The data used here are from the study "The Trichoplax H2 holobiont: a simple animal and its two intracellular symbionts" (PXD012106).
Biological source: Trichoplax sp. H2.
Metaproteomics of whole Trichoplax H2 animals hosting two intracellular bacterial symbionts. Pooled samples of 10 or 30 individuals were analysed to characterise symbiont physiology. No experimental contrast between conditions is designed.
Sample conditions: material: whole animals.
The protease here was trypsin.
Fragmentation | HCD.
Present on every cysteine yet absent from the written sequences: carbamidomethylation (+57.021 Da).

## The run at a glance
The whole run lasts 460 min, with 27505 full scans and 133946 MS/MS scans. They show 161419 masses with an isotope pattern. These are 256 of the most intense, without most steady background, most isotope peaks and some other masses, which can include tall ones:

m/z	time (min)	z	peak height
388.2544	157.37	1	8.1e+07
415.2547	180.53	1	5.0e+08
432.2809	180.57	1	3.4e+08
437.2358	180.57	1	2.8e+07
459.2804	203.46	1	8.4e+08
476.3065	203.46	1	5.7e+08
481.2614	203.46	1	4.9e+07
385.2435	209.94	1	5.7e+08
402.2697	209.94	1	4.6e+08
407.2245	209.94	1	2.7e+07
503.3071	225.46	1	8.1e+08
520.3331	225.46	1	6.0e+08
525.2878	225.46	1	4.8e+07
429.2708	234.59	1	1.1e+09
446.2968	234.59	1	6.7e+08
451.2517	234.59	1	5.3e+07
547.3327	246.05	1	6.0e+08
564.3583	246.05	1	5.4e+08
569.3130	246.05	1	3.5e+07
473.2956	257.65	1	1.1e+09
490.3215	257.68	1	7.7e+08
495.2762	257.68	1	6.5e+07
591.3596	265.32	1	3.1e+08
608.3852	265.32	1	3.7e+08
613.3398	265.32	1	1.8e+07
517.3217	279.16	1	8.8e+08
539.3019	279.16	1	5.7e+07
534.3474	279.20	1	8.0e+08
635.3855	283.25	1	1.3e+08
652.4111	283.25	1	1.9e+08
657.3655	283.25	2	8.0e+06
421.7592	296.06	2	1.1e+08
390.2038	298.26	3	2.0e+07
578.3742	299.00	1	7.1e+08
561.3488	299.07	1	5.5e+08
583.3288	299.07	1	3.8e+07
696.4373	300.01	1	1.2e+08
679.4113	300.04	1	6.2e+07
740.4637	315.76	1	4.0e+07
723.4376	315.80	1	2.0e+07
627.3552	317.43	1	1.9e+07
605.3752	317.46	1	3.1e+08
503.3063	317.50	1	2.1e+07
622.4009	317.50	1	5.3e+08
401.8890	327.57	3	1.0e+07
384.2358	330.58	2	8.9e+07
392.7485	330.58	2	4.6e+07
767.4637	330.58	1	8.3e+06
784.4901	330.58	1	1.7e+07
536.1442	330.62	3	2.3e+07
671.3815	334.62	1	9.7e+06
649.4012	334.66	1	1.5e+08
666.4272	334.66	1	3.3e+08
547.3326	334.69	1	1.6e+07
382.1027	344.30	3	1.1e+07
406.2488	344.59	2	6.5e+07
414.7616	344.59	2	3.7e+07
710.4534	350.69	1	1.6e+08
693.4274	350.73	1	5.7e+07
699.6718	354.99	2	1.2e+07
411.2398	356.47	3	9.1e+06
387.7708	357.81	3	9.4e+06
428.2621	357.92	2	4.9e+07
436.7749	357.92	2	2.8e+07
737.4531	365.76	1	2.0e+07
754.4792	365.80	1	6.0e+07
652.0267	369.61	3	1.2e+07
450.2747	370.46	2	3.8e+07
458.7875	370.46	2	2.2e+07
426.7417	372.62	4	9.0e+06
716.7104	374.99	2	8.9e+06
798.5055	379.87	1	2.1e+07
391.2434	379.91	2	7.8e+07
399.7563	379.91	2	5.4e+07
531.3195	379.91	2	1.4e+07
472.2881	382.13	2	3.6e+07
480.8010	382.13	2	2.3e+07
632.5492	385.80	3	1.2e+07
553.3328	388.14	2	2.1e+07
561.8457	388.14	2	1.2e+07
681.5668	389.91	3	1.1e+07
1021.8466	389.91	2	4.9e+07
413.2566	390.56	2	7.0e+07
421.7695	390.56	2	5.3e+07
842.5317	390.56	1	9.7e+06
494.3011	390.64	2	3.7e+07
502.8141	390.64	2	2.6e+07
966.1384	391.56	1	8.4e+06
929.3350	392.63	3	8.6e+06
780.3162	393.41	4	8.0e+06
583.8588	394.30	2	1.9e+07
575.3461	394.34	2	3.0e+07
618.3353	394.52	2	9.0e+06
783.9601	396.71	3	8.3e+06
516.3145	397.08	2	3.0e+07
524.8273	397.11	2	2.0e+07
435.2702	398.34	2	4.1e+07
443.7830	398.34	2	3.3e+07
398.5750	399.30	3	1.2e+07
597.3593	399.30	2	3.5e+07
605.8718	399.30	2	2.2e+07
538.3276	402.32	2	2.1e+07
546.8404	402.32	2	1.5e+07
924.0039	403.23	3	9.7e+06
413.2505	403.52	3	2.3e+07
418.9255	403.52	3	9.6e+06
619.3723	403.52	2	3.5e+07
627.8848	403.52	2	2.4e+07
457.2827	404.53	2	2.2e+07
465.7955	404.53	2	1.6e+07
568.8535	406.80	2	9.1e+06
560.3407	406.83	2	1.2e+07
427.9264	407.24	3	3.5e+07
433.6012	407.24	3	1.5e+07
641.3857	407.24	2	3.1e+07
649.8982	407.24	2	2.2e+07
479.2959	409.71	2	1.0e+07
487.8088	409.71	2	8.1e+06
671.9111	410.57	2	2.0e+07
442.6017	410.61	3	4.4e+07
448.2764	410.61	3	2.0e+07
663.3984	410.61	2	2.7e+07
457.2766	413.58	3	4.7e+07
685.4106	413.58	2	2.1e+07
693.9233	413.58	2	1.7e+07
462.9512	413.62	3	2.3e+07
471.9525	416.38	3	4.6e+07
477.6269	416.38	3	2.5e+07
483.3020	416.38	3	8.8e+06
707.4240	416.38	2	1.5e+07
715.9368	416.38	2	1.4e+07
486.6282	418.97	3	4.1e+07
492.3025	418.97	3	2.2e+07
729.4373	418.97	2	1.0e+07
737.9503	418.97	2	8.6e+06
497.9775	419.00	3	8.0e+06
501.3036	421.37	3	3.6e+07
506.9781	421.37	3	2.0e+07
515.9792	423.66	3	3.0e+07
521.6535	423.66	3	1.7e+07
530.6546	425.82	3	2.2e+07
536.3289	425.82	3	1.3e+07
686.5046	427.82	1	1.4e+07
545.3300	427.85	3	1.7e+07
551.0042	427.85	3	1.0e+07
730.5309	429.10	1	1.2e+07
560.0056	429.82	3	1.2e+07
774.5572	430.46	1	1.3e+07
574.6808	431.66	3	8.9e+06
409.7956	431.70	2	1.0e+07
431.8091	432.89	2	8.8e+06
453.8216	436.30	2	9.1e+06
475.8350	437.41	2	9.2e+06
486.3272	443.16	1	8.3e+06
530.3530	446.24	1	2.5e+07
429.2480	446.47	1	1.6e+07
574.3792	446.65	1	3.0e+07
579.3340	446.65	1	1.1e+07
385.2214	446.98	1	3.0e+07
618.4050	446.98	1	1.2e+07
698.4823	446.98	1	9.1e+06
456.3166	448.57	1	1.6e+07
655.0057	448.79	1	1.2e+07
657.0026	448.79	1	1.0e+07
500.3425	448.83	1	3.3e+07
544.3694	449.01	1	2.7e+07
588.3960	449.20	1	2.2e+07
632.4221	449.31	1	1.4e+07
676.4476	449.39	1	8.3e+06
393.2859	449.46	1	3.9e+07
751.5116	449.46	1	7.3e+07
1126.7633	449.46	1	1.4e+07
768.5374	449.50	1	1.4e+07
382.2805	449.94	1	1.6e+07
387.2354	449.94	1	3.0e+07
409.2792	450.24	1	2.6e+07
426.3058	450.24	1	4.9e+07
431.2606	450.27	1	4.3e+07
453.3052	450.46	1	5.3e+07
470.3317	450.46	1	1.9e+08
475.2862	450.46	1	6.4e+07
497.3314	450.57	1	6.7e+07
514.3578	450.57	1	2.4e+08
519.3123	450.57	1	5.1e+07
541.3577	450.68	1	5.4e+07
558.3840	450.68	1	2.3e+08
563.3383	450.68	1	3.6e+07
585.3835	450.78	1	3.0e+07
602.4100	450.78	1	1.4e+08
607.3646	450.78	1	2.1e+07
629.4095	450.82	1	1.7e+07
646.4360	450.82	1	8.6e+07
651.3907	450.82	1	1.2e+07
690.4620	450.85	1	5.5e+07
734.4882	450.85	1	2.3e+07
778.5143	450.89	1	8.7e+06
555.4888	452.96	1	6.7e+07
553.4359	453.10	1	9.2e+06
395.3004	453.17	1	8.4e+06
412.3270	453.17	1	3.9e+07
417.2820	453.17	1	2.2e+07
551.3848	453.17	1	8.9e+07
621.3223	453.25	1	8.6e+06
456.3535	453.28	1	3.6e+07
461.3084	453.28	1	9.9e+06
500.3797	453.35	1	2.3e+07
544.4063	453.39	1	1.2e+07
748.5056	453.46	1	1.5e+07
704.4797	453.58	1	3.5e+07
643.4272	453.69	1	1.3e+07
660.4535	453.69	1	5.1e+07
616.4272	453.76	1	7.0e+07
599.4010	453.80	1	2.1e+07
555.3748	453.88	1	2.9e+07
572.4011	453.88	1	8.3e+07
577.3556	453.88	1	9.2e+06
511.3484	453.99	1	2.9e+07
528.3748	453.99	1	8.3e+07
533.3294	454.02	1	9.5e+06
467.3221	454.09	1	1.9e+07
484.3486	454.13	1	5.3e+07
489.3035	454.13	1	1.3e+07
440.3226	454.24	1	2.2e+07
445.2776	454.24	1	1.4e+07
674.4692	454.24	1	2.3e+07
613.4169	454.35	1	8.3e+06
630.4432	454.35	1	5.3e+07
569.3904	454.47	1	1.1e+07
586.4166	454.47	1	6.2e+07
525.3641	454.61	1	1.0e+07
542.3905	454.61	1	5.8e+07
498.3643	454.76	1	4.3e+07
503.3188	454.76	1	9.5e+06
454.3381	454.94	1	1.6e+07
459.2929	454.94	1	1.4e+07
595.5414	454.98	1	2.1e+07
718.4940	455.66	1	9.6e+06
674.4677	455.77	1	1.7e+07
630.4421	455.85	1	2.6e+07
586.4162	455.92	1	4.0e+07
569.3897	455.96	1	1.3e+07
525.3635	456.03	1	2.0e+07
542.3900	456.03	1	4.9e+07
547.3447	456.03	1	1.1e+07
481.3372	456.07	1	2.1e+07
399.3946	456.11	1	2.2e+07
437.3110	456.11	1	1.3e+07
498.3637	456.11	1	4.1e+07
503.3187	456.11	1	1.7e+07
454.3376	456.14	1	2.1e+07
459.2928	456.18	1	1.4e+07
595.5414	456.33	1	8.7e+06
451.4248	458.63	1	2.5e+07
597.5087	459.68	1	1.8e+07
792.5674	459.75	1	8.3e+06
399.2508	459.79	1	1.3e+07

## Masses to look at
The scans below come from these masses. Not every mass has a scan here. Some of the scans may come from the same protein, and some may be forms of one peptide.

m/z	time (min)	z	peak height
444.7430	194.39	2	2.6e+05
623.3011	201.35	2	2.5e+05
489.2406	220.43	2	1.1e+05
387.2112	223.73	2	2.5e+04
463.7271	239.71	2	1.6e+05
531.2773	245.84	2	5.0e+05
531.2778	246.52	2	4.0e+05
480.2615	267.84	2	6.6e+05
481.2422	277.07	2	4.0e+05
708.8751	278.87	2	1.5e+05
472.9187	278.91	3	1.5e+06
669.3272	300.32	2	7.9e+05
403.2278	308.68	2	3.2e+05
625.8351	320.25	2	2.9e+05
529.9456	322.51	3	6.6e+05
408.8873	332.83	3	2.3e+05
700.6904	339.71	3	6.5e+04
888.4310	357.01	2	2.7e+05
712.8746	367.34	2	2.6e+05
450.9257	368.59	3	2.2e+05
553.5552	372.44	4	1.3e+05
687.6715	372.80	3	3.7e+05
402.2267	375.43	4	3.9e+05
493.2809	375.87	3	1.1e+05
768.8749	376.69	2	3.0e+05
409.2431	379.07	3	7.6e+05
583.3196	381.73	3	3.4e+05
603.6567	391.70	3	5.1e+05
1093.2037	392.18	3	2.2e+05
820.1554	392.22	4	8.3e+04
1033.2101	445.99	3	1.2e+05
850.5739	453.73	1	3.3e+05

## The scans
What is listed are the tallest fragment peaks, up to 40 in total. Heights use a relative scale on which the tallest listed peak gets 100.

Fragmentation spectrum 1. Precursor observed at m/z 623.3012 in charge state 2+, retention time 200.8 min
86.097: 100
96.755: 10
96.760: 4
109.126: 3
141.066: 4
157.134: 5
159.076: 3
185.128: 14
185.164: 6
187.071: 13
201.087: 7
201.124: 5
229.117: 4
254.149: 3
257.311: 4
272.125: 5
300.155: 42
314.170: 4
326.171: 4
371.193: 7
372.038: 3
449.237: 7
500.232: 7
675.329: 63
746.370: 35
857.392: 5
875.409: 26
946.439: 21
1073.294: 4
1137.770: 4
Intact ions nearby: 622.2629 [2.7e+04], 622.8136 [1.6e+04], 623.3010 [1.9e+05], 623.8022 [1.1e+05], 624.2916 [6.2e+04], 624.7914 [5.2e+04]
Matched peaks:
449.237,y4
675.329,y6
746.370,y7
875.409,y8
946.439,y9
187.071,b2
300.155,b3
371.193,b4
500.232,b5
857.392,y8-H2O
159.076,a2
157.134,int(LA-CO)
185.128,int(LA)
201.087,int(AE)
201.124,int(DL-CO)
229.117,int(DL)
272.125,int(AEA)
314.170,int(LAE)
86.097,imm. L/I
Best candidate: ADLAEAPESNTK (prob. 99%)
Protein: ATP synthase subunit gamma (TRIADDRAFT_63188, B3RI33, Trichoplax adhaerens)

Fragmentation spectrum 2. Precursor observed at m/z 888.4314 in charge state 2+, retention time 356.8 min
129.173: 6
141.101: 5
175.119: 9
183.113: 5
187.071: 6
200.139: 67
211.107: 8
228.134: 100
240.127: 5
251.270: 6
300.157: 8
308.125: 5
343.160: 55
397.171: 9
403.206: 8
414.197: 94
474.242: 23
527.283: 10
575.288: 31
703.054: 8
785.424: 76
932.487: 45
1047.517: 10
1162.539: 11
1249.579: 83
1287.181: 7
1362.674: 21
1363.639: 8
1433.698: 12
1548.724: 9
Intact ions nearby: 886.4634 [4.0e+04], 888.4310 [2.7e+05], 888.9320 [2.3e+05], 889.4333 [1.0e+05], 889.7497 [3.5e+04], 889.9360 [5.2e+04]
Matched peaks:
175.119,y1
403.206,y3
474.242,y4
575.288,y5
785.424,y7
932.487,y8
1047.517,y9
1162.539,y10
1249.579,y11
1362.674,y12
1433.698,y13
1548.724,y14
228.134,b2
343.160,b3
414.197,b4
527.283,b5
211.107,b2-NH3
397.171,b4-NH3
200.139,a2
187.071,int(DA)
300.157,int(LDA)
Best candidate: NLDAISDDFPITANNR (prob. 99%)
Protein: T-complex protein 1 subunit epsilon (TRIADDRAFT_37252, B3RQ14, Trichoplax adhaerens)

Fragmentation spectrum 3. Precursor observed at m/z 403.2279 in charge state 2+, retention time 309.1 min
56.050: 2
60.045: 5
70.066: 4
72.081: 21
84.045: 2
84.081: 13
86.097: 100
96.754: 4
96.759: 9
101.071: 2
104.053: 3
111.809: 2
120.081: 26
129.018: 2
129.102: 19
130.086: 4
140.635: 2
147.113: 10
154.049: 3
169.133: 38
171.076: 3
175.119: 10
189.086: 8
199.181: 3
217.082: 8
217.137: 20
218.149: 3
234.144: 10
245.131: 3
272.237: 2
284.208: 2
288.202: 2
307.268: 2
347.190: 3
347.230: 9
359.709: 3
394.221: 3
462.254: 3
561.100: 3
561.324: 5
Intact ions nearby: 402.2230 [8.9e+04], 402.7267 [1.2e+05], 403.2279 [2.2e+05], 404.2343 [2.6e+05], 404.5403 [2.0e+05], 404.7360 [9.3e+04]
Matched peaks:
147.113,y1
234.144,y2
347.230,y3
462.254,y4
561.324,y5
245.131,b2
129.102,y1-H2O
130.086,y1-NH3
217.137,a2
394.221,p-H2O²⁺
60.045,imm. S
72.081,imm. V
84.081,imm. K-NH3
86.097,imm. L/I
104.053,imm. M
Best candidate: LMVDLSK (prob. 85%)
Protein: T-complex protein 1 subunit epsilon (TRIADDRAFT_37252, B3RQ14, Trichoplax adhaerens)

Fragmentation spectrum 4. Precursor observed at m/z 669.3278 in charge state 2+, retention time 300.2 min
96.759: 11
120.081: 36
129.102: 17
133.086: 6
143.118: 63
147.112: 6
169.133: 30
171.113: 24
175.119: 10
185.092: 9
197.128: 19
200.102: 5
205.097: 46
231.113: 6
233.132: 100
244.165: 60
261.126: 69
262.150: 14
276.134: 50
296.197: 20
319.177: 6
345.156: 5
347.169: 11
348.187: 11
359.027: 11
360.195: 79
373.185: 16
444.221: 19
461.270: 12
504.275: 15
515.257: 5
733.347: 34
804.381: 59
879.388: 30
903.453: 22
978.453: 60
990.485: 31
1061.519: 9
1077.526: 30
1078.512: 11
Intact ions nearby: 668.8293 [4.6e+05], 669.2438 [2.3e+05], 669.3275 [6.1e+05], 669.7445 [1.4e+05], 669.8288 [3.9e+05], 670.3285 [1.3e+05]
Matched peaks:
147.112,y1
348.187,y3
461.270,y4
879.388,y7
978.453,y8
1077.526,y9
261.126,b2
360.195,b3
129.102,y1-H2O
197.128,b2-CH4SO
296.197,b3-CH4SO
233.132,a2
Best candidate: M[Oxidation]LVVEECLNSK (prob. 90%)
Protein: T-complex protein 1 subunit epsilon (TRIADDRAFT_37252, B3RQ14, Trichoplax adhaerens)
Probable second peptide in the scan: FGAASVAGGDLESR [z=2] - y1 175.119, b2 205.097, y2 262.150, b3 276.134, b4 347.169, y4 504.275, y7 733.347, y8 804.381, y9 903.453, y10 990.485, y11 1061.519

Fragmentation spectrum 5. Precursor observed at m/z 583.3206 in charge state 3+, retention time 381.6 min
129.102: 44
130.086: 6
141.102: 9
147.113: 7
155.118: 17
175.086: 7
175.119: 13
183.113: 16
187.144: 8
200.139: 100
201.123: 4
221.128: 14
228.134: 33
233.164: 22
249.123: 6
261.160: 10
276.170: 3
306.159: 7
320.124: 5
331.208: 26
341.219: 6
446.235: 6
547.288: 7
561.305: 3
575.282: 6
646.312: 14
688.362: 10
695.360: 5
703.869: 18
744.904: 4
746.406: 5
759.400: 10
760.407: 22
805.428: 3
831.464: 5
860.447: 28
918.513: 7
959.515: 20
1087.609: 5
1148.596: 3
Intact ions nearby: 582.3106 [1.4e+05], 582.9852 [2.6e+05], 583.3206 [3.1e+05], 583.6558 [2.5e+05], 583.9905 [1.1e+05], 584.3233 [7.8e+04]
Matched peaks:
175.119,y1
331.208,y3
446.235,y4
575.282,y5
646.312,y6
759.400,y7
860.447,y8
959.515,y9
1087.609,y10
703.869,y13²⁺
760.407,y14²⁺
228.134,b2
341.219,b3
695.360,y13-NH3²⁺
200.139,a2
183.113,int(VT-H2O)
201.123,int(VT)
276.170,int(FK)
320.124,int(N[Deamidated]GF)
Best candidate: NIIN[Deamidated]GFKVTLAEDGVR selected as M+1 (prob. 90%)
Protein: Phosphate carrier protein, mitochondrial (TRIADDRAFT_63189, B3RI93, Trichoplax adhaerens)

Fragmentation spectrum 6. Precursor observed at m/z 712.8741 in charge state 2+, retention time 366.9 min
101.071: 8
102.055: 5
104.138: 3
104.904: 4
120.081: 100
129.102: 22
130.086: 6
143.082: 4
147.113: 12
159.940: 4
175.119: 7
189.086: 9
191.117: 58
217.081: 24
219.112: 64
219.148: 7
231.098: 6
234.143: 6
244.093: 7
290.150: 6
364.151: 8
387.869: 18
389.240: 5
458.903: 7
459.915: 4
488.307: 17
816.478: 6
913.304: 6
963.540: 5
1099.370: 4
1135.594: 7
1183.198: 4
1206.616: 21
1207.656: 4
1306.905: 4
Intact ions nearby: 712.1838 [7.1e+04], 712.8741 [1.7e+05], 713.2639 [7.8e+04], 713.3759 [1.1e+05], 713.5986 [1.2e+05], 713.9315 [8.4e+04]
Matched peaks:
147.113,y1
389.240,y3
488.307,y4
816.478,y7
963.540,y8
1135.594,y10
219.112,b2
290.150,b3
129.102,y1-H2O
130.086,y1-NH3
191.117,a2
143.082,int(AA)
244.093,int(AGD)
364.151,int(DFT)
101.071,imm. Q
102.055,imm. E
120.081,imm. F
Best candidate: FAAGDFTQVVLEK (prob. 99%)
Protein: V-type proton ATPase subunit D (TRIADDRAFT_63587, B3RJZ5, Trichoplax adhaerens)

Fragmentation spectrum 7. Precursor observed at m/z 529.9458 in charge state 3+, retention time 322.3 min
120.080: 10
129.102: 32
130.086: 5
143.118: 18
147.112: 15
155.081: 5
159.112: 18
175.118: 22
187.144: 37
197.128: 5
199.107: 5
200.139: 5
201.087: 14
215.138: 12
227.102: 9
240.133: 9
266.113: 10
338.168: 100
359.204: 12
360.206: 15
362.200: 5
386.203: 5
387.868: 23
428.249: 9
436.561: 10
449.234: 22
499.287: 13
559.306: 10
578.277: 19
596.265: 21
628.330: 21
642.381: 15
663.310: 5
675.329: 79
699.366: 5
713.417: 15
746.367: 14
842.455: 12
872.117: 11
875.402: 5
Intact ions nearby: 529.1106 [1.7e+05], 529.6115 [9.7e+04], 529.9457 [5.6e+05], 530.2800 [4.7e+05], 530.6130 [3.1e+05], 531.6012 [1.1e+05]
Compared with scan 1, the neutral mass is about 342.23 Da heavier. Recurring here: scan 1's y4, y6, y7 and y8. Shifted by that mass: that scan's b3 to 642.381 (b6 here), b4 to 713.417 (b7 here), b5 to 842.455 (b8 here).
Matched peaks:
147.112,y1
362.200,y3
449.234,y4
578.277,y5
675.329,y6
338.168,y6²⁺
746.367,y7
875.402,y8
215.138,b2
642.381,b6
713.417,b7
842.455,b8
129.102,y1-H2O
130.086,y1-NH3
197.128,b2-H2O
187.144,a2
199.107,int(PE-CO)
200.139,int(KA)
201.087,int(AE)
227.102,int(PE)
428.249,int(IKAD)
Best candidate: TIKADLAEAPESNTK (prob. 99%)
Protein: ATP synthase subunit gamma (TRIADDRAFT_63188, B3RI33, Trichoplax adhaerens)

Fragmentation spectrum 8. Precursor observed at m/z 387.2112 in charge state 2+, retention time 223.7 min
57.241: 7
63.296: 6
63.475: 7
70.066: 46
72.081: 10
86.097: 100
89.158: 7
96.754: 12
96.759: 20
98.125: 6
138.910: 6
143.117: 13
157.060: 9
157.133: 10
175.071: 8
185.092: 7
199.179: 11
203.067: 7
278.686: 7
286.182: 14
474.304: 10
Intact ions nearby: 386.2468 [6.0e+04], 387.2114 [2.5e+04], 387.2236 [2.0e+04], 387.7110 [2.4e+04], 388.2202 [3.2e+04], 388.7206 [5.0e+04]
Matched peaks:
474.304,y4
286.182,y5²⁺
203.067,b2
175.071,a2
185.092,int(PS)
70.066,imm. P
72.081,imm. V
86.097,imm. L/I
Best candidate: SDPSIVR (prob. 85%)
Protein: EF-hand domain-containing protein (TRIADDRAFT_28010, B3S1B6, Trichoplax adhaerens)

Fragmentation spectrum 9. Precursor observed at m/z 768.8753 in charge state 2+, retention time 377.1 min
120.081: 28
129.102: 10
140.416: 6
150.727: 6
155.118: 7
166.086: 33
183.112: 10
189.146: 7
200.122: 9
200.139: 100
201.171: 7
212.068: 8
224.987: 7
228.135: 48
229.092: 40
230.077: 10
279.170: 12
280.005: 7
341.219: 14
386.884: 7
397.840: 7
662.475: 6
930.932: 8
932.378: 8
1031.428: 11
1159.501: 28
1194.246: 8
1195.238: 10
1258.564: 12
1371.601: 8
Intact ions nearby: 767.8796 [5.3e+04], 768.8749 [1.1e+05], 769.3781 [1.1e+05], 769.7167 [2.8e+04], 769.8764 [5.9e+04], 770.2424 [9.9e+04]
Matched peaks:
166.086,y1
279.170,y2
228.135,b2
341.219,b3
1159.501,b10
1258.564,b11
200.139,a2
120.081,imm. F
Best candidate: NILEDSKDEDVIF (prob. 90%)
Protein: V-type proton ATPase subunit D (TRIADDRAFT_63587, B3RJZ5, Trichoplax adhaerens)

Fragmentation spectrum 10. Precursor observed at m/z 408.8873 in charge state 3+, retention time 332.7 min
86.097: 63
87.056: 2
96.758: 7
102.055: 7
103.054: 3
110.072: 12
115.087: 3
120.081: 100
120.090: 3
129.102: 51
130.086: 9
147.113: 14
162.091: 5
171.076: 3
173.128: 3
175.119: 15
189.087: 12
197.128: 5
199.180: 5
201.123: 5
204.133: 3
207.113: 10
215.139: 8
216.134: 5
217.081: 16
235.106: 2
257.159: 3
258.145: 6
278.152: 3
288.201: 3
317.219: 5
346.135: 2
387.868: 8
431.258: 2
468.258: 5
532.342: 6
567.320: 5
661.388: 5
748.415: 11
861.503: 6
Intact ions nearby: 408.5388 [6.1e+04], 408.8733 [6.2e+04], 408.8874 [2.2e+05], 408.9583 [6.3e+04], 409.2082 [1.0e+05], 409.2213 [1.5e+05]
Matched peaks:
147.113,y1
204.133,y2
317.219,y3
532.342,y5
661.388,y6
748.415,y7
861.503,y8
431.258,y8²⁺
235.106,b2
129.102,y1-H2O
130.086,y1-NH3
346.135,b3-H2O
207.113,a2
173.128,int(LS-CO)
189.087,int(SE-CO)
201.123,int(LS)
216.134,int(SK)
217.081,int(SE)
86.097,imm. L/I
102.055,imm. E
120.081,imm. F
Best candidate: FSELSESKLGK (prob. 99%)
Protein: T-complex protein 1 subunit epsilon (TRIADDRAFT_37252, B3RQ14, Trichoplax adhaerens)

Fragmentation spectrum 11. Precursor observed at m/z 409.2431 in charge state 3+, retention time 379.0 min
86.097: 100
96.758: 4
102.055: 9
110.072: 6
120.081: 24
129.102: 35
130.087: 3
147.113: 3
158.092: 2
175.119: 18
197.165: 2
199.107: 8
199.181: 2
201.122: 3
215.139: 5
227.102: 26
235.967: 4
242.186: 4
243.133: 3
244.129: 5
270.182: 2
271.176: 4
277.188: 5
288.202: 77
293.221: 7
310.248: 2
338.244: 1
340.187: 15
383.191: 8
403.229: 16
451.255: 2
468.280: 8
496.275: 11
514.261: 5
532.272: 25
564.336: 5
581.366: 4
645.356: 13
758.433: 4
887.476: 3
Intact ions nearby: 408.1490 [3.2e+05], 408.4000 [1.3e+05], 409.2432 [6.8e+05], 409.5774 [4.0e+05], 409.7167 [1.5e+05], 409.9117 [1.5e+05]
Matched peaks:
175.119,y1
288.202,y2
403.229,y3
532.272,y4
645.356,y5
758.433,y6
887.476,y7
242.186,b2
468.280,b4
581.366,b5
158.092,y1-NH3
271.176,y2-NH3
514.261,y4-H2O
451.255,b4-NH3
564.336,b5-NH3
199.107,int(PE-CO)
215.139,int(EI-CO)
227.102,int(PE)
243.133,int(EI)
340.187,int(PEI)
86.097,imm. L/I
102.055,imm. E
Best candidate: LKPEILEDLR (prob. 98%)
Protein: EF-hand domain-containing protein (TRIADDRAFT_28010, B3S1B6, Trichoplax adhaerens)

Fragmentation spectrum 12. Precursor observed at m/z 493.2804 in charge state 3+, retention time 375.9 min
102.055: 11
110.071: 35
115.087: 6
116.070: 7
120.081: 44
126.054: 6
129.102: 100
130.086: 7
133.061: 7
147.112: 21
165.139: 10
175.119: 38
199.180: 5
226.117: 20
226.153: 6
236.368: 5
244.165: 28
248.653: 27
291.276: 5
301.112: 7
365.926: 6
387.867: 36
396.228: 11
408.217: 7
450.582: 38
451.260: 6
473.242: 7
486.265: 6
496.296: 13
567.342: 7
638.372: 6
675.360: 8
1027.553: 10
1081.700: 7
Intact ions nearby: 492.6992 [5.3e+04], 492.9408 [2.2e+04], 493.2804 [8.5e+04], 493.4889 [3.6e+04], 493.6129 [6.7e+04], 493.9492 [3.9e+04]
Matched peaks:
175.119,y1
496.296,y4
248.653,y4²⁺
567.342,y5
638.372,y6
1027.553,y9
675.360,y12²⁺
450.582,y12³⁺
226.153,b2
451.260,b4
486.265,int(PQFI)
102.055,imm. E
110.071,imm. H
120.081,imm. F
Best candidate: KPPQFIEAAHIAR (prob. 99%)
Protein: ATP synthase subunit gamma (TRIADDRAFT_63188, B3RI33, Trichoplax adhaerens)

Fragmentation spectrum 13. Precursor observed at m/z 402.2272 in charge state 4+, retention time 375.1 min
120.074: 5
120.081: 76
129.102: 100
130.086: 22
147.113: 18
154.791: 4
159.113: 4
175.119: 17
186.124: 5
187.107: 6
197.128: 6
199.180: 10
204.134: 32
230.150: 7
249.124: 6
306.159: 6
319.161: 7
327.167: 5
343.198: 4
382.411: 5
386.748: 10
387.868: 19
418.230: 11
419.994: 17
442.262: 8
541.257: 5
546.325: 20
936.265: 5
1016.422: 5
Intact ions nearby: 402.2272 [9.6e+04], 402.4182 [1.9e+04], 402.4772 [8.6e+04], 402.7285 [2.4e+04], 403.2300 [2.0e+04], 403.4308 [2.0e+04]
Matched peaks:
147.113,y1
204.134,y2
319.161,y3
418.230,y4
546.325,y5
386.748,y7²⁺
230.150,b2
129.102,y1-H2O
130.086,y1-NH3
186.124,y2-H2O
187.107,y2-NH3
442.262,y8-H2O²⁺
327.167,b3-H2O
541.257,b5-NH3
343.198,int(KDV)
120.081,imm. F
Best candidate: TKDVNFELIKVDGK (prob. 99%)
Protein: T-complex protein 1 subunit epsilon (TRIADDRAFT_37252, B3RQ14, Trichoplax adhaerens)

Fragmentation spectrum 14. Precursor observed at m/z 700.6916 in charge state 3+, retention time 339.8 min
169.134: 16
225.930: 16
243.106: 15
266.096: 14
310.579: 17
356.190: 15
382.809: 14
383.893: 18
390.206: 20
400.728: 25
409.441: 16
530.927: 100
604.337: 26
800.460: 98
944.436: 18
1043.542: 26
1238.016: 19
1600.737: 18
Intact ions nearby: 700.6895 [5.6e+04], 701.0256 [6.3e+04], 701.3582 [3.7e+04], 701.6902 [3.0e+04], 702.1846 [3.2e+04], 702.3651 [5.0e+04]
Matched peaks:
390.206,y3
604.337,y5
800.460,y7
400.728,y7²⁺
1043.542,y10
944.436,b9
356.190,int(NALG)
Best candidate: STIEQEANALGDAPVTISQR (prob. 90%)
Protein: WH2 domain-containing protein (TRIADDRAFT_26139, B3RZ44, Trichoplax adhaerens)

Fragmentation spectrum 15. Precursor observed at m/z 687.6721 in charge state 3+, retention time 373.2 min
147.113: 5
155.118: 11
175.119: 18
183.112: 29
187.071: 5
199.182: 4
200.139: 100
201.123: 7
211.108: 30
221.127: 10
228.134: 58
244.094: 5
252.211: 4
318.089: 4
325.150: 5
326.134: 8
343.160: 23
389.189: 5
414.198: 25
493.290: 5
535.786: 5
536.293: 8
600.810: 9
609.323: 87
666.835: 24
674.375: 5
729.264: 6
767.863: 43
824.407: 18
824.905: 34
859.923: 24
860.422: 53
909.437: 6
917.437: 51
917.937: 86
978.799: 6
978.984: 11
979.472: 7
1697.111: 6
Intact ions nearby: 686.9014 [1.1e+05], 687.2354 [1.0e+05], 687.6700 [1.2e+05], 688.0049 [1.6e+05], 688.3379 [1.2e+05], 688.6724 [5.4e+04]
Compared with scan 2, this peptide measures about 285.15 Da heavier. Shared peaks include that scan's b2, b3, b4 and y1.
Matched peaks:
175.119,y1
535.786,y9²⁺
609.323,y10²⁺
666.835,y11²⁺
767.863,y13²⁺
824.407,y14²⁺
859.923,y15²⁺
917.437,y16²⁺
228.134,b2
343.160,b3
414.198,b4
600.810,y10-NH3²⁺
211.108,b2-NH3
325.150,b3-H2O
326.134,b3-NH3
200.139,a2
183.112,int(IS-H2O)
187.071,int(DA)
201.123,int(IS)
824.905,y14²⁺+i
917.937,y16²⁺+i
Best candidate: NLDAISDDFPITANNRER (prob. 99%)
Protein: T-complex protein 1 subunit epsilon (TRIADDRAFT_37252, B3RQ14, Trichoplax adhaerens)

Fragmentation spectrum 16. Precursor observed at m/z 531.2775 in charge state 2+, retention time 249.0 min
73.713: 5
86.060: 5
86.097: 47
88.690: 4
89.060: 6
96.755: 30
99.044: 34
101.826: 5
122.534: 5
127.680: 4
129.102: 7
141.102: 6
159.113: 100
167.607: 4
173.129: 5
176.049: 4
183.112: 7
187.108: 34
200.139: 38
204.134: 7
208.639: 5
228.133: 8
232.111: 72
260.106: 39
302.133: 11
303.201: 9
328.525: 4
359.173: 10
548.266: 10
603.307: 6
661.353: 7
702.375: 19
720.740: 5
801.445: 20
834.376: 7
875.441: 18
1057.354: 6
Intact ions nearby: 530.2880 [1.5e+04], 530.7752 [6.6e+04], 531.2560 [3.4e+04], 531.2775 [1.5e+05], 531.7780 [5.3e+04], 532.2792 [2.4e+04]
Matched peaks:
548.266,y5
661.353,y6
875.441,y8
187.108,b2
302.133,b3
129.102,y1-H2O
159.113,a2
86.097,imm. L/I
Best candidate: SVDVIANSEK (prob. 85%)
Protein: ATP synthase subunit gamma (TRIADDRAFT_63188, B3RI33, Trichoplax adhaerens)
Probable second peptide in the scan: CVVVGDGAVGK [z=2] - y2 204.134, b2 260.106, y3 303.201, b3 359.173, y7 603.307, y8 702.375, y9 801.445

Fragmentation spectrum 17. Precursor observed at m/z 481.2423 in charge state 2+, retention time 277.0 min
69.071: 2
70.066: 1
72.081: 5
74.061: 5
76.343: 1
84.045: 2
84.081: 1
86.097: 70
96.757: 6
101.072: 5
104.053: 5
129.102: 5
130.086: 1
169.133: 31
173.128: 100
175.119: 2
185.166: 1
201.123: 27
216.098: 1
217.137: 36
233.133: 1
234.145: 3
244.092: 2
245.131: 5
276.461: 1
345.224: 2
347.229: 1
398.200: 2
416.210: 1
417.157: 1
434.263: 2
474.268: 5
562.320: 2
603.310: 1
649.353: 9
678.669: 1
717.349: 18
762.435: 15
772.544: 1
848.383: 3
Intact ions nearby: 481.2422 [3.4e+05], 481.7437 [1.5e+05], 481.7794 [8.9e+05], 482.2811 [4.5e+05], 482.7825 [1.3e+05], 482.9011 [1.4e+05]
Matched peaks:
175.119,y1
345.224,y3
474.268,y4
603.310,y5
717.349,y6
848.383,y7
245.131,b2
217.137,a2
84.045,imm. E-H2O
86.097,imm. L/I
104.053,imm. M
Best candidate: IMNEEGLR (prob. 99%)
Protein: Phosphate carrier protein, mitochondrial (TRIADDRAFT_63189, B3RI93, Trichoplax adhaerens)

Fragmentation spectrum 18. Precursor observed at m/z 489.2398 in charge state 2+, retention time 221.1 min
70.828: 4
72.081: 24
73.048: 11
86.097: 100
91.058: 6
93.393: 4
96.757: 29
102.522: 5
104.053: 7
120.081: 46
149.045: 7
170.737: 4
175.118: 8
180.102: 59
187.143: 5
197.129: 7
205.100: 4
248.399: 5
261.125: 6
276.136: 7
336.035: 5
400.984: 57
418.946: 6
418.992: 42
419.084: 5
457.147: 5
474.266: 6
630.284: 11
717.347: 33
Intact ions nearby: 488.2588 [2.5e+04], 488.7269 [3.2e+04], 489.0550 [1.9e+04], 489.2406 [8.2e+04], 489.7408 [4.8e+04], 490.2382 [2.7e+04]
Compared with scan 17, the neutral mass is about 16.00 Da heavier. Shared peaks include that scan's y1, y4 and y6. Moved by the same mass: that scan's b2 to 261.125.
Matched peaks:
175.118,y1
474.266,y4
717.347,y6
261.125,b2
197.129,b2-CH4SO
86.097,imm. L/I
104.053,imm. M
Best candidate: IM[Oxidation]NEEGLR (prob. 90%)
Protein: Phosphate carrier protein, mitochondrial (TRIADDRAFT_63189, B3RI93, Trichoplax adhaerens)

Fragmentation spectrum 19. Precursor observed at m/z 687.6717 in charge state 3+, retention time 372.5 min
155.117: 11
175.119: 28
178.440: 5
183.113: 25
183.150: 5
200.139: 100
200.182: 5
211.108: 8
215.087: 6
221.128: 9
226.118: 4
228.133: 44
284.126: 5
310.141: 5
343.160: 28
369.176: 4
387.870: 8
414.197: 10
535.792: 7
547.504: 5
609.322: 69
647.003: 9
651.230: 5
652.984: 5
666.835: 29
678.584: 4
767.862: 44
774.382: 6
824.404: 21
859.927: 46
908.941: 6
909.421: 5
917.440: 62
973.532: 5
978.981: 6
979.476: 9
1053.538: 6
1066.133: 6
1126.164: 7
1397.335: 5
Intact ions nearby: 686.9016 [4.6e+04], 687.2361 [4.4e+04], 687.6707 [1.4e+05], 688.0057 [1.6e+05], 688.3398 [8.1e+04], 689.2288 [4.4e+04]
Same precursor as scan 15. Recurring here: that scan's y1, y9²⁺, y10²⁺, y11²⁺, y13²⁺, y14²⁺, y15²⁺ and y16²⁺.
Matched peaks:
175.119,y1
535.792,y9²⁺
609.322,y10²⁺
666.835,y11²⁺
767.862,y13²⁺
824.404,y14²⁺
859.927,y15²⁺
917.440,y16²⁺
228.133,b2
343.160,b3
414.197,b4
1053.538,y9-NH3
211.108,b2-NH3
200.139,a2
Best candidate: NLDAISDDFPITANNRER (prob. 99%)
Protein: T-complex protein 1 subunit epsilon (TRIADDRAFT_37252, B3RQ14, Trichoplax adhaerens)

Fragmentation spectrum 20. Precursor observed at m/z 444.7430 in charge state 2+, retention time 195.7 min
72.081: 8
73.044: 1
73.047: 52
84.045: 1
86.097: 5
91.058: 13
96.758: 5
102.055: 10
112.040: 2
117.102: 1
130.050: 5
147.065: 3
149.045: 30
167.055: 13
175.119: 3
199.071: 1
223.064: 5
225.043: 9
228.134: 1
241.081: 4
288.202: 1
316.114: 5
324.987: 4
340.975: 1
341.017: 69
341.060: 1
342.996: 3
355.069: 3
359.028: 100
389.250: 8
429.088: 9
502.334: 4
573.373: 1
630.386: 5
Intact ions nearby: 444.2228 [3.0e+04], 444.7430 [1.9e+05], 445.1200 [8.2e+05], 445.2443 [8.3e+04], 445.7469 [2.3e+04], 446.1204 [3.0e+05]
Matched peaks:
175.119,y1
288.202,y2
389.250,y3
502.334,y4
573.373,y5
630.386,y6
130.050,b1
316.114,b3
241.081,b2-H2O
102.055,a1
84.045,imm. E-H2O
86.097,imm. L/I
Best candidate: [Acetyl]-SEGAITIR (prob. 90%)
Protein: 40S ribosomal protein S24 (TRIADDRAFT_63155, B3SDG9, Trichoplax adhaerens)

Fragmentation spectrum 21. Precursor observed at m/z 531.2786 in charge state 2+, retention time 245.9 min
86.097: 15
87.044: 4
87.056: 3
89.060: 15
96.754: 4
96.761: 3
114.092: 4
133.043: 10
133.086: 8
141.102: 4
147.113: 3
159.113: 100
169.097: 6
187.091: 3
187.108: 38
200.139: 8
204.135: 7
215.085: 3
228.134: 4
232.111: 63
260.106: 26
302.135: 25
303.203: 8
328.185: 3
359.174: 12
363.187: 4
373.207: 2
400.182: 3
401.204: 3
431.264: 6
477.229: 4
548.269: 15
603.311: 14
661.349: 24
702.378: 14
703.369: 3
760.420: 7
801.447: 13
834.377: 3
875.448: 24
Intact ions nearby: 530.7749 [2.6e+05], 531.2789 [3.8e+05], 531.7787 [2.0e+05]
The same precursor as scan 16, but 3 min earlier. The peaks in common include that scan's b2, b3, y5, y6 and y8.
Matched peaks:
147.113,y1
363.187,y3
477.229,y4
548.269,y5
661.349,y6
760.420,y7
875.448,y8
187.108,b2
302.135,b3
401.204,b4
169.097,b2-H2O
159.113,a2
373.207,a4
328.185,int(DVI)
86.097,imm. L/I
87.056,imm. N
Best candidate: SVDVIANSEK (prob. 99%)
Protein: ATP synthase subunit gamma (TRIADDRAFT_63188, B3RI33, Trichoplax adhaerens)

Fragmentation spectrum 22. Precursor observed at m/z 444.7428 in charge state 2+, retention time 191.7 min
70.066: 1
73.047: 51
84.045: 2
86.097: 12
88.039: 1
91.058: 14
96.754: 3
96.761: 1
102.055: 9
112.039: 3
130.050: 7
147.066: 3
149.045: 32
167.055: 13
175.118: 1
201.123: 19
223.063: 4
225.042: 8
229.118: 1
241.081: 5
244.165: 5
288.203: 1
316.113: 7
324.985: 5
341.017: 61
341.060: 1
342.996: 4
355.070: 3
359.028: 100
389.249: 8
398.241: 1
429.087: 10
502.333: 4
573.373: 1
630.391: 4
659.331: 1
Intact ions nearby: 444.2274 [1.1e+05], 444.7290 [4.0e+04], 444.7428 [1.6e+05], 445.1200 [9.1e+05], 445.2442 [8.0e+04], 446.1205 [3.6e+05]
Same precursor as scan 20, but 4 min earlier. Recurring here: that scan's b1, b3, y1, y2, y3, y4, y5 and y6.
Matched peaks:
175.118,y1
288.203,y2
389.249,y3
502.333,y4
573.373,y5
630.391,y6
130.050,b1
316.113,b3
241.081,b2-H2O
102.055,a1
84.045,imm. E-H2O
86.097,imm. L/I
Best candidate: [Acetyl]-SEGAITIR (prob. 90%)
Protein: 40S ribosomal protein S24 (TRIADDRAFT_63155, B3SDG9, Trichoplax adhaerens)

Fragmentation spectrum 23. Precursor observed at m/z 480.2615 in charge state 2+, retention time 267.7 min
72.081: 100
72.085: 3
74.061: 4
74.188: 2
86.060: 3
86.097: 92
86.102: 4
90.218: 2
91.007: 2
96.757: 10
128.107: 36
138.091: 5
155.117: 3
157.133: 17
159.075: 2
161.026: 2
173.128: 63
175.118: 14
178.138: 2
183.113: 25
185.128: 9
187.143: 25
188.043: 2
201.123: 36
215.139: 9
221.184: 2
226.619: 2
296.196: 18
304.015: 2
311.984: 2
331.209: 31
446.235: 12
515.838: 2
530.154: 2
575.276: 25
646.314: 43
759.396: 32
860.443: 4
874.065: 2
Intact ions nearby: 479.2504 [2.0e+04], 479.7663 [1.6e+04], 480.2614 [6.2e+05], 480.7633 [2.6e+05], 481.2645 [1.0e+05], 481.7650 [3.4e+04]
Matched peaks:
175.118,y1
331.209,y3
446.235,y4
575.276,y5
646.314,y6
759.396,y7
860.443,y8
201.123,b2
183.113,b2-H2O
296.196,b3-H2O
173.128,a2
157.133,int(LA-CO)
185.128,int(LA)
187.143,int(TL-CO)
215.139,int(TL)
72.081,imm. V
74.061,imm. T
86.097,imm. L/I
Best candidate: VTLAEDGVR (prob. 99%)
Protein: Phosphate carrier protein, mitochondrial (TRIADDRAFT_63189, B3RI93, Trichoplax adhaerens)

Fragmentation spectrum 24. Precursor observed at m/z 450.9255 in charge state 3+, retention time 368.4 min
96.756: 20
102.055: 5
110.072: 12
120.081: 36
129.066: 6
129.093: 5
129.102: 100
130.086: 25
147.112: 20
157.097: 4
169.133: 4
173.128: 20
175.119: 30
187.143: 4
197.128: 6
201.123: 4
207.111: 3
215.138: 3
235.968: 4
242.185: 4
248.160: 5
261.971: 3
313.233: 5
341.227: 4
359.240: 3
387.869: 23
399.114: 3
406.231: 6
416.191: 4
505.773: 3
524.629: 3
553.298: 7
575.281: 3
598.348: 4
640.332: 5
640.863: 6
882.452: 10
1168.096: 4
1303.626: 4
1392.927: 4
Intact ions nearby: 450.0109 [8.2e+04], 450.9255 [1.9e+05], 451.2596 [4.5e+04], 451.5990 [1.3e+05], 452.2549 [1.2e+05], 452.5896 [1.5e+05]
Matched peaks:
147.112,y1
248.160,y2
406.231,y4
553.298,y5
640.332,y6
882.452,y8
505.773,y9²⁺
129.066,b2
598.348,b6
129.102,y1-H2O
130.086,y1-NH3
102.055,imm. E
120.081,imm. F
Best candidate: AGVIKELSFGTTK (prob. 99%)
Protein: T-complex protein 1 subunit epsilon (TRIADDRAFT_37252, B3RQ14, Trichoplax adhaerens)

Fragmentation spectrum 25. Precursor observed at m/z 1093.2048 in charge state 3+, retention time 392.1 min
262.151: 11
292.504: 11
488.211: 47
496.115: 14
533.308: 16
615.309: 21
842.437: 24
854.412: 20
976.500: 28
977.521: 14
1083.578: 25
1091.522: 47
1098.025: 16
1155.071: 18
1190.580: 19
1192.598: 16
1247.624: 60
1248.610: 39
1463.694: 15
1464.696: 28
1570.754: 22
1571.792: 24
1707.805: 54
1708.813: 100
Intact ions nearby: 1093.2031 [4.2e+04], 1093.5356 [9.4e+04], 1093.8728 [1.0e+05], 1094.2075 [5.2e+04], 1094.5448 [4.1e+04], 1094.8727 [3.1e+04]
Matched peaks:
262.151,y2
533.308,y5
976.500,y9
1091.522,y10
1247.624,y12
1463.694,y14
1707.805,y16
854.412,y16²⁺
1098.025,y20²⁺
615.309,b6
842.437,b9
1083.578,b11
488.211,int(PNFE)
1708.813,y16+i
Best candidate: TGKDNVAGVQLPNFEPFSEGVDSNELTGLSR (prob. 90%)
Protein: V-type proton ATPase subunit D (TRIADDRAFT_63587, B3RJZ5, Trichoplax adhaerens)

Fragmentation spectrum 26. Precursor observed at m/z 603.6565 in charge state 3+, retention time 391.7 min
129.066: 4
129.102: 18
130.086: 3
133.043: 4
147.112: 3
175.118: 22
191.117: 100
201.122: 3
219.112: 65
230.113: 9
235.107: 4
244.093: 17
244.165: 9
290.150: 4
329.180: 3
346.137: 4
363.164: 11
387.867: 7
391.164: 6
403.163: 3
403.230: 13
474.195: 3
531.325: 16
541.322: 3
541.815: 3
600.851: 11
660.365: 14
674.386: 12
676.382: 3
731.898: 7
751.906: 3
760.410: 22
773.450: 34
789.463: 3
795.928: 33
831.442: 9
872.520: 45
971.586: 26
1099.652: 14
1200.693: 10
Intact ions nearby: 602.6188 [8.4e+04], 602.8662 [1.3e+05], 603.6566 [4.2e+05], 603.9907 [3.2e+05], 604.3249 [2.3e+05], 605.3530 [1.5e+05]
Compared with scan 6, the neutral mass is about 384.21 Da heavier. Shared peaks include that scan's b2 and b3. Moved by the same mass: scan 6's y1 to 531.325 (y4 here), y3 to 773.450 (y6 here), y4 to 872.520 (y7 here), y7 to 1200.693 (y10 here).
Matched peaks:
175.118,y1
403.230,y3
531.325,y4
660.365,y5
773.450,y6
872.520,y7
971.586,y8
1099.652,y9
1200.693,y10
600.851,y10²⁺
674.386,y11²⁺
731.898,y12²⁺
760.410,y13²⁺
795.928,y14²⁺
831.442,y15²⁺
219.112,b2
290.150,b3
541.322,y9-H2O²⁺
541.815,y9-NH3²⁺
191.117,a2
129.066,int(AG)
230.113,int(TQ)
244.093,int(AGD)
329.180,int(TQV)
391.164,int(AGDF)
Best candidate: FAAGDFTQVVLEKVER (prob. 99%)
Protein: V-type proton ATPase subunit D (TRIADDRAFT_63587, B3RJZ5, Trichoplax adhaerens)

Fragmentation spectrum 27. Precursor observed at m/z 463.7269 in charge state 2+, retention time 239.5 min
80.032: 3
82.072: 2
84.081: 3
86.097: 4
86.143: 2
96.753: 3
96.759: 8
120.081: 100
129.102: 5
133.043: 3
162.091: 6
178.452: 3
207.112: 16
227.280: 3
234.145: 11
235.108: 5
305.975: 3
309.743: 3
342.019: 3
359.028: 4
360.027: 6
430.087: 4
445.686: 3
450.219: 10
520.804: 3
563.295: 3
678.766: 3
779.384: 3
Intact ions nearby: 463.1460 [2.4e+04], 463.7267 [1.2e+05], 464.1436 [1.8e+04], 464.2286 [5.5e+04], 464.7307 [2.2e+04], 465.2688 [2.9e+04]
Against scan 10, the neutral mass is about 298.20 Da lighter. The peaks in common include that scan's b2. Moved by the same mass: scan 10's y5 to 234.145 (y2 here), y7 to 450.219 (y4 here).
Matched peaks:
234.145,y2
450.219,y4
779.384,y7
235.108,b2
129.102,y1-H2O
207.112,a2
84.081,imm. K-NH3
86.097,imm. L/I
120.081,imm. F
Best candidate: FSELSESK (prob. 99%)
Protein: T-complex protein 1 subunit epsilon (TRIADDRAFT_37252, B3RQ14, Trichoplax adhaerens)

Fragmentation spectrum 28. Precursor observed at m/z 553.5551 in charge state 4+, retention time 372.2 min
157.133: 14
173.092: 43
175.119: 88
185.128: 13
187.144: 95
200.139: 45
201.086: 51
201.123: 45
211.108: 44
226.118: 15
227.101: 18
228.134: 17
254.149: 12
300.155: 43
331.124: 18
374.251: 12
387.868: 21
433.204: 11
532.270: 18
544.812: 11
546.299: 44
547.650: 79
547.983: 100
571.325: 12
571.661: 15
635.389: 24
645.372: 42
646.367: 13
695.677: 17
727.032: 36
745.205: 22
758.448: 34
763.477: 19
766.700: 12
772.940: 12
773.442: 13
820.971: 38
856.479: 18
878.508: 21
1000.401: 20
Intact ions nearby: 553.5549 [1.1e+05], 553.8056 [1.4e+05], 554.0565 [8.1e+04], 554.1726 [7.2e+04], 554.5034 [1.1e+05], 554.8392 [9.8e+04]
Matched peaks:
175.119,y1
374.251,y3
546.299,y5
645.372,y6
758.448,y7
820.971,y15²⁺
547.650,y15³⁺
856.479,y16²⁺
571.325,y16³⁺
300.155,b3
331.124,int(ESN)
547.983,y15³⁺+i
571.661,y16³⁺+i
Best candidate: ADLAEAPESNTKLILVGDKAR (prob. 90%)
Protein: ATP synthase subunit gamma (TRIADDRAFT_63188, B3RI33, Trichoplax adhaerens)

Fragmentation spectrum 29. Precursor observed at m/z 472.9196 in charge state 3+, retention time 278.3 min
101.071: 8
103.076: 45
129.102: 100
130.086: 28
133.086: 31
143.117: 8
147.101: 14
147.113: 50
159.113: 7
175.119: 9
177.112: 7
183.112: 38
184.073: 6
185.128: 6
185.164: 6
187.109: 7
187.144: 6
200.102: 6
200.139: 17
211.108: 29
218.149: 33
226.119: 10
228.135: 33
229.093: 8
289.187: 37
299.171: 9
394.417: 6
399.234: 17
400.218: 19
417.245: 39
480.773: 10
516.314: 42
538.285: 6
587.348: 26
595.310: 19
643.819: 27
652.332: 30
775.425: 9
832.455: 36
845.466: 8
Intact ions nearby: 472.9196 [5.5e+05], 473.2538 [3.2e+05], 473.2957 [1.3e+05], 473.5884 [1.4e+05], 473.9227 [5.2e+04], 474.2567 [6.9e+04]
Matched peaks:
147.113,y1
218.149,y2
289.187,y3
417.245,y4
516.314,y5
587.348,y6
775.425,y8
832.455,y9
480.773,y10²⁺
538.285,y11²⁺
595.310,y12²⁺
652.332,y13²⁺
228.135,b2
129.102,y1-H2O
130.086,y1-NH3
399.234,y4-H2O
400.218,y4-NH3
643.819,y13-NH3²⁺
211.108,b2-NH3
200.139,a2
200.102,int(QA)
229.093,int(NN)
299.171,int(AVQ)
101.071,imm. Q
Best candidate: LNNDKGSTAVQAAK (prob. 99%)
Protein: Phosphate carrier protein, mitochondrial (TRIADDRAFT_63189, B3RI93, Trichoplax adhaerens)

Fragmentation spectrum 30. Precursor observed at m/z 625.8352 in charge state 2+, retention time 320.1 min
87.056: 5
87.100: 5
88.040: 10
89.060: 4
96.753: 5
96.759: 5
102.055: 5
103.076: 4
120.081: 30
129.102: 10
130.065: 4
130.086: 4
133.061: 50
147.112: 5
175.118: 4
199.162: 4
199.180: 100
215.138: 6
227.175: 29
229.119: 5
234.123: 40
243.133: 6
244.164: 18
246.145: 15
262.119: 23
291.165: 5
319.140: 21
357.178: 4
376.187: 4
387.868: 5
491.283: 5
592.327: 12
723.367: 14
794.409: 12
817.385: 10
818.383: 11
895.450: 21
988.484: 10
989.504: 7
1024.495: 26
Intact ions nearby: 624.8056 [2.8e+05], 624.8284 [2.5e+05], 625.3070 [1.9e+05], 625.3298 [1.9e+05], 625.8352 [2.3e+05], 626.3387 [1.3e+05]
Matched peaks:
147.112,y1
291.165,y3
491.283,y5
592.327,y6
723.367,y7
794.409,y8
895.450,y9
1024.495,y10
227.175,b2
129.102,y1-H2O
130.086,y1-NH3
199.180,a2
215.138,int(IE-CO)
243.133,int(IE)
102.055,imm. E
Best candidate: LIETAMTSLGSK (prob. 99%)
Protein: T-complex protein 1 subunit epsilon (TRIADDRAFT_37252, B3RQ14, Trichoplax adhaerens)

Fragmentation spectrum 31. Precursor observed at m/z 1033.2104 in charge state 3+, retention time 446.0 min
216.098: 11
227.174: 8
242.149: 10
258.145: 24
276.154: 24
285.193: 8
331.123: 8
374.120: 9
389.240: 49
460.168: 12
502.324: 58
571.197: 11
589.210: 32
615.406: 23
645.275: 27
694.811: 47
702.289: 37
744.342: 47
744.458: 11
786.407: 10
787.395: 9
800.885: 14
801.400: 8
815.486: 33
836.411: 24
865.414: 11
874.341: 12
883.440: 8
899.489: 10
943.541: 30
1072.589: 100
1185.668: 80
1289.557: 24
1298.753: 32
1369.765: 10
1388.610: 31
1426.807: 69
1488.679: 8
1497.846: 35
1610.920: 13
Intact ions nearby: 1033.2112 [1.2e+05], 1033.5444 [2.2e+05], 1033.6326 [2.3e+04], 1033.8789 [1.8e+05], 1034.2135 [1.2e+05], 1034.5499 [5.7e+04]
Matched peaks:
276.154,y2
389.240,y3
502.324,y4
615.406,y5
744.458,y6
815.486,y7
943.541,y8
1072.589,y9
1185.668,y10
1298.753,y11
1426.807,y13
1497.846,y14
1610.920,y15
216.098,b2
331.123,b3
460.168,b4
589.210,b5
702.289,b6
874.341,b8
1289.557,b13
1388.610,b14
258.145,y2-H2O
571.197,b5-H2O
227.174,int(LL)
242.149,int(LAG)
374.120,int(DEE)
Best candidate: SQDEEIGDGTTGVVVLAGALLEQAEILLEK (prob. 99%)
Protein: T-complex protein 1 subunit epsilon (TRIADDRAFT_37252, B3RQ14, Trichoplax adhaerens)

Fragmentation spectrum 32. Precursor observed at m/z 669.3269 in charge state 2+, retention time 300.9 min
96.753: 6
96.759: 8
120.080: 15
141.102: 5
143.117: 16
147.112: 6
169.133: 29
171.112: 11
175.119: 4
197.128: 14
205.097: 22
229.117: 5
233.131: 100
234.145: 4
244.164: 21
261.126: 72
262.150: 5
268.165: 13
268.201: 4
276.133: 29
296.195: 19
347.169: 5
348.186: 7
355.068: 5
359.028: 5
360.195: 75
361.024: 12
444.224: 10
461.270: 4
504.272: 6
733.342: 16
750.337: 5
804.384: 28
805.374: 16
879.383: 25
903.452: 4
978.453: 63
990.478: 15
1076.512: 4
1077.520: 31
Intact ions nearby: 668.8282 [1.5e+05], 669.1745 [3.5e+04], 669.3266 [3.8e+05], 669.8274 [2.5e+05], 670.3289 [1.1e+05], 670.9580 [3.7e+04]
The same precursor as scan 4. Recurring here: scan 4's b2, b3, y1, y3, y4, y7, y8 and y9.
Matched peaks:
147.112,y1
234.145,y2
348.186,y3
461.270,y4
750.337,y6
879.383,y7
978.453,y8
1077.520,y9
261.126,b2
360.195,b3
197.128,b2-CH4SO
296.195,b3-CH4SO
233.131,a2
229.117,int(VE)
Best candidate: M[Oxidation]LVVEECLNSK (prob. 99%)
Protein: T-complex protein 1 subunit epsilon (TRIADDRAFT_37252, B3RQ14, Trichoplax adhaerens)

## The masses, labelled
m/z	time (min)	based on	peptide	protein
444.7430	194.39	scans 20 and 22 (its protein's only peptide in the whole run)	[Acetyl]-SEGAITIR	40S ribosomal protein S24 (B3SDG9) (rests on one peptide)
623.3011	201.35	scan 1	ADLAEAPESNTK	ATP synthase subunit gamma (B3RI33)
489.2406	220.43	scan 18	IM[Oxidation]NEEGLR	Phosphate carrier protein, mitochondrial (B3RI93)
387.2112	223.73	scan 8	SDPSIVR	EF-hand domain-containing protein (B3S1B6)
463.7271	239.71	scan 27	FSELSESK	T-complex protein 1 subunit epsilon (B3RQ14)
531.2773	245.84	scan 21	SVDVIANSEK	ATP synthase subunit gamma (B3RI33)
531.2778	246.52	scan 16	SVDVIANSEK	ATP synthase subunit gamma (B3RI33)
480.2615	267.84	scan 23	VTLAEDGVR	Phosphate carrier protein, mitochondrial (B3RI93)
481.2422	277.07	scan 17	IMNEEGLR	Phosphate carrier protein, mitochondrial (B3RI93)
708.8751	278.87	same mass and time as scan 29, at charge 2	LNNDKGSTAVQAAK	Phosphate carrier protein, mitochondrial (B3RI93)
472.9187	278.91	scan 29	LNNDKGSTAVQAAK	Phosphate carrier protein, mitochondrial (B3RI93)
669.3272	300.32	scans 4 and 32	M[Oxidation]LVVEECLNSK	T-complex protein 1 subunit epsilon (B3RQ14)
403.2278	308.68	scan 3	LMVDLSK	T-complex protein 1 subunit epsilon (B3RQ14)
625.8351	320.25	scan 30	LIETAMTSLGSK	T-complex protein 1 subunit epsilon (B3RQ14)
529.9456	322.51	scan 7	TIKADLAEAPESNTK	ATP synthase subunit gamma (B3RI33)
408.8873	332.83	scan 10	FSELSESKLGK	T-complex protein 1 subunit epsilon (B3RQ14)
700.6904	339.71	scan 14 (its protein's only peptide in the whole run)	STIEQEANALGDAPVTISQR	WH2 domain-containing protein (B3RZ44) (rests on one peptide)
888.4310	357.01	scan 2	NLDAISDDFPITANNR	T-complex protein 1 subunit epsilon (B3RQ14)
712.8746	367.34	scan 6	FAAGDFTQVVLEK	V-type proton ATPase subunit D (B3RJZ5)
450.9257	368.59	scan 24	AGVIKELSFGTTK	T-complex protein 1 subunit epsilon (B3RQ14)
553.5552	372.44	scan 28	ADLAEAPESNTKLILVGDKAR	ATP synthase subunit gamma (B3RI33)
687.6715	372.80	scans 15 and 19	NLDAISDDFPITANNRER	T-complex protein 1 subunit epsilon (B3RQ14)
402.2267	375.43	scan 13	TKDVNFELIKVDGK	T-complex protein 1 subunit epsilon (B3RQ14)
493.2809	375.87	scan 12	KPPQFIEAAHIAR	ATP synthase subunit gamma (B3RI33)
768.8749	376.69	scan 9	NILEDSKDEDVIF	V-type proton ATPase subunit D (B3RJZ5)
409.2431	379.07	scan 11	LKPEILEDLR	EF-hand domain-containing protein (B3S1B6)
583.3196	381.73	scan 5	NIIN[Deamidated]GFKVTLAEDGVR selected as M+1	Phosphate carrier protein, mitochondrial (B3RI93)
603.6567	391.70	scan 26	FAAGDFTQVVLEKVER	V-type proton ATPase subunit D (B3RJZ5)
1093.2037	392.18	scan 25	TGKDNVAGVQLPNFEPFSEGVDSNELTGLSR	V-type proton ATPase subunit D (B3RJZ5)
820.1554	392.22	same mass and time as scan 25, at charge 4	TGKDNVAGVQLPNFEPFSEGVDSNELTGLSR	V-type proton ATPase subunit D (B3RJZ5)
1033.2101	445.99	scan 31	SQDEEIGDGTTGVVVLAGALLEQAEILLEK	T-complex protein 1 subunit epsilon (B3RQ14)
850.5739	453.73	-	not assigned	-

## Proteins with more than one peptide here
- Scans 1, 7, 12, 16, 21 and 28: 5 peptides of ATP synthase subunit gamma (TRIADDRAFT_63188, B3RI33, Trichoplax adhaerens). These scans cover residues 89-112, 133-145 and 179-188 of its 272 residues.
- Scans 2, 3, 4, 10, 13, 15, 19, 24, 27, 30, 31 and 32: 10 peptides of T-complex protein 1 subunit epsilon (TRIADDRAFT_37252, B3RQ14, Trichoplax adhaerens). These scans cover residues 91-127, 148-177, 202-215, 346-369 and 372-382 of its 542 residues.
- Scans 5, 17, 18, 23 and 29: 4 peptides of Phosphate carrier protein, mitochondrial (TRIADDRAFT_63189, B3RI93, Trichoplax adhaerens). These scans cover residues 65-80, 170-177 and 254-267 of its 327 residues.
- Scans 6, 9, 25 and 26: 4 peptides of V-type proton ATPase subunit D (TRIADDRAFT_63587, B3RJZ5, Trichoplax adhaerens). These scans cover residues 74-89, 96-126 and 232-244 of its 244 residues.
- Scans 8 and 11: 2 peptides of EF-hand domain-containing protein (TRIADDRAFT_28010, B3S1B6, Trichoplax adhaerens). These scans cover residues 8-17 and 175-181 of its 194 residues.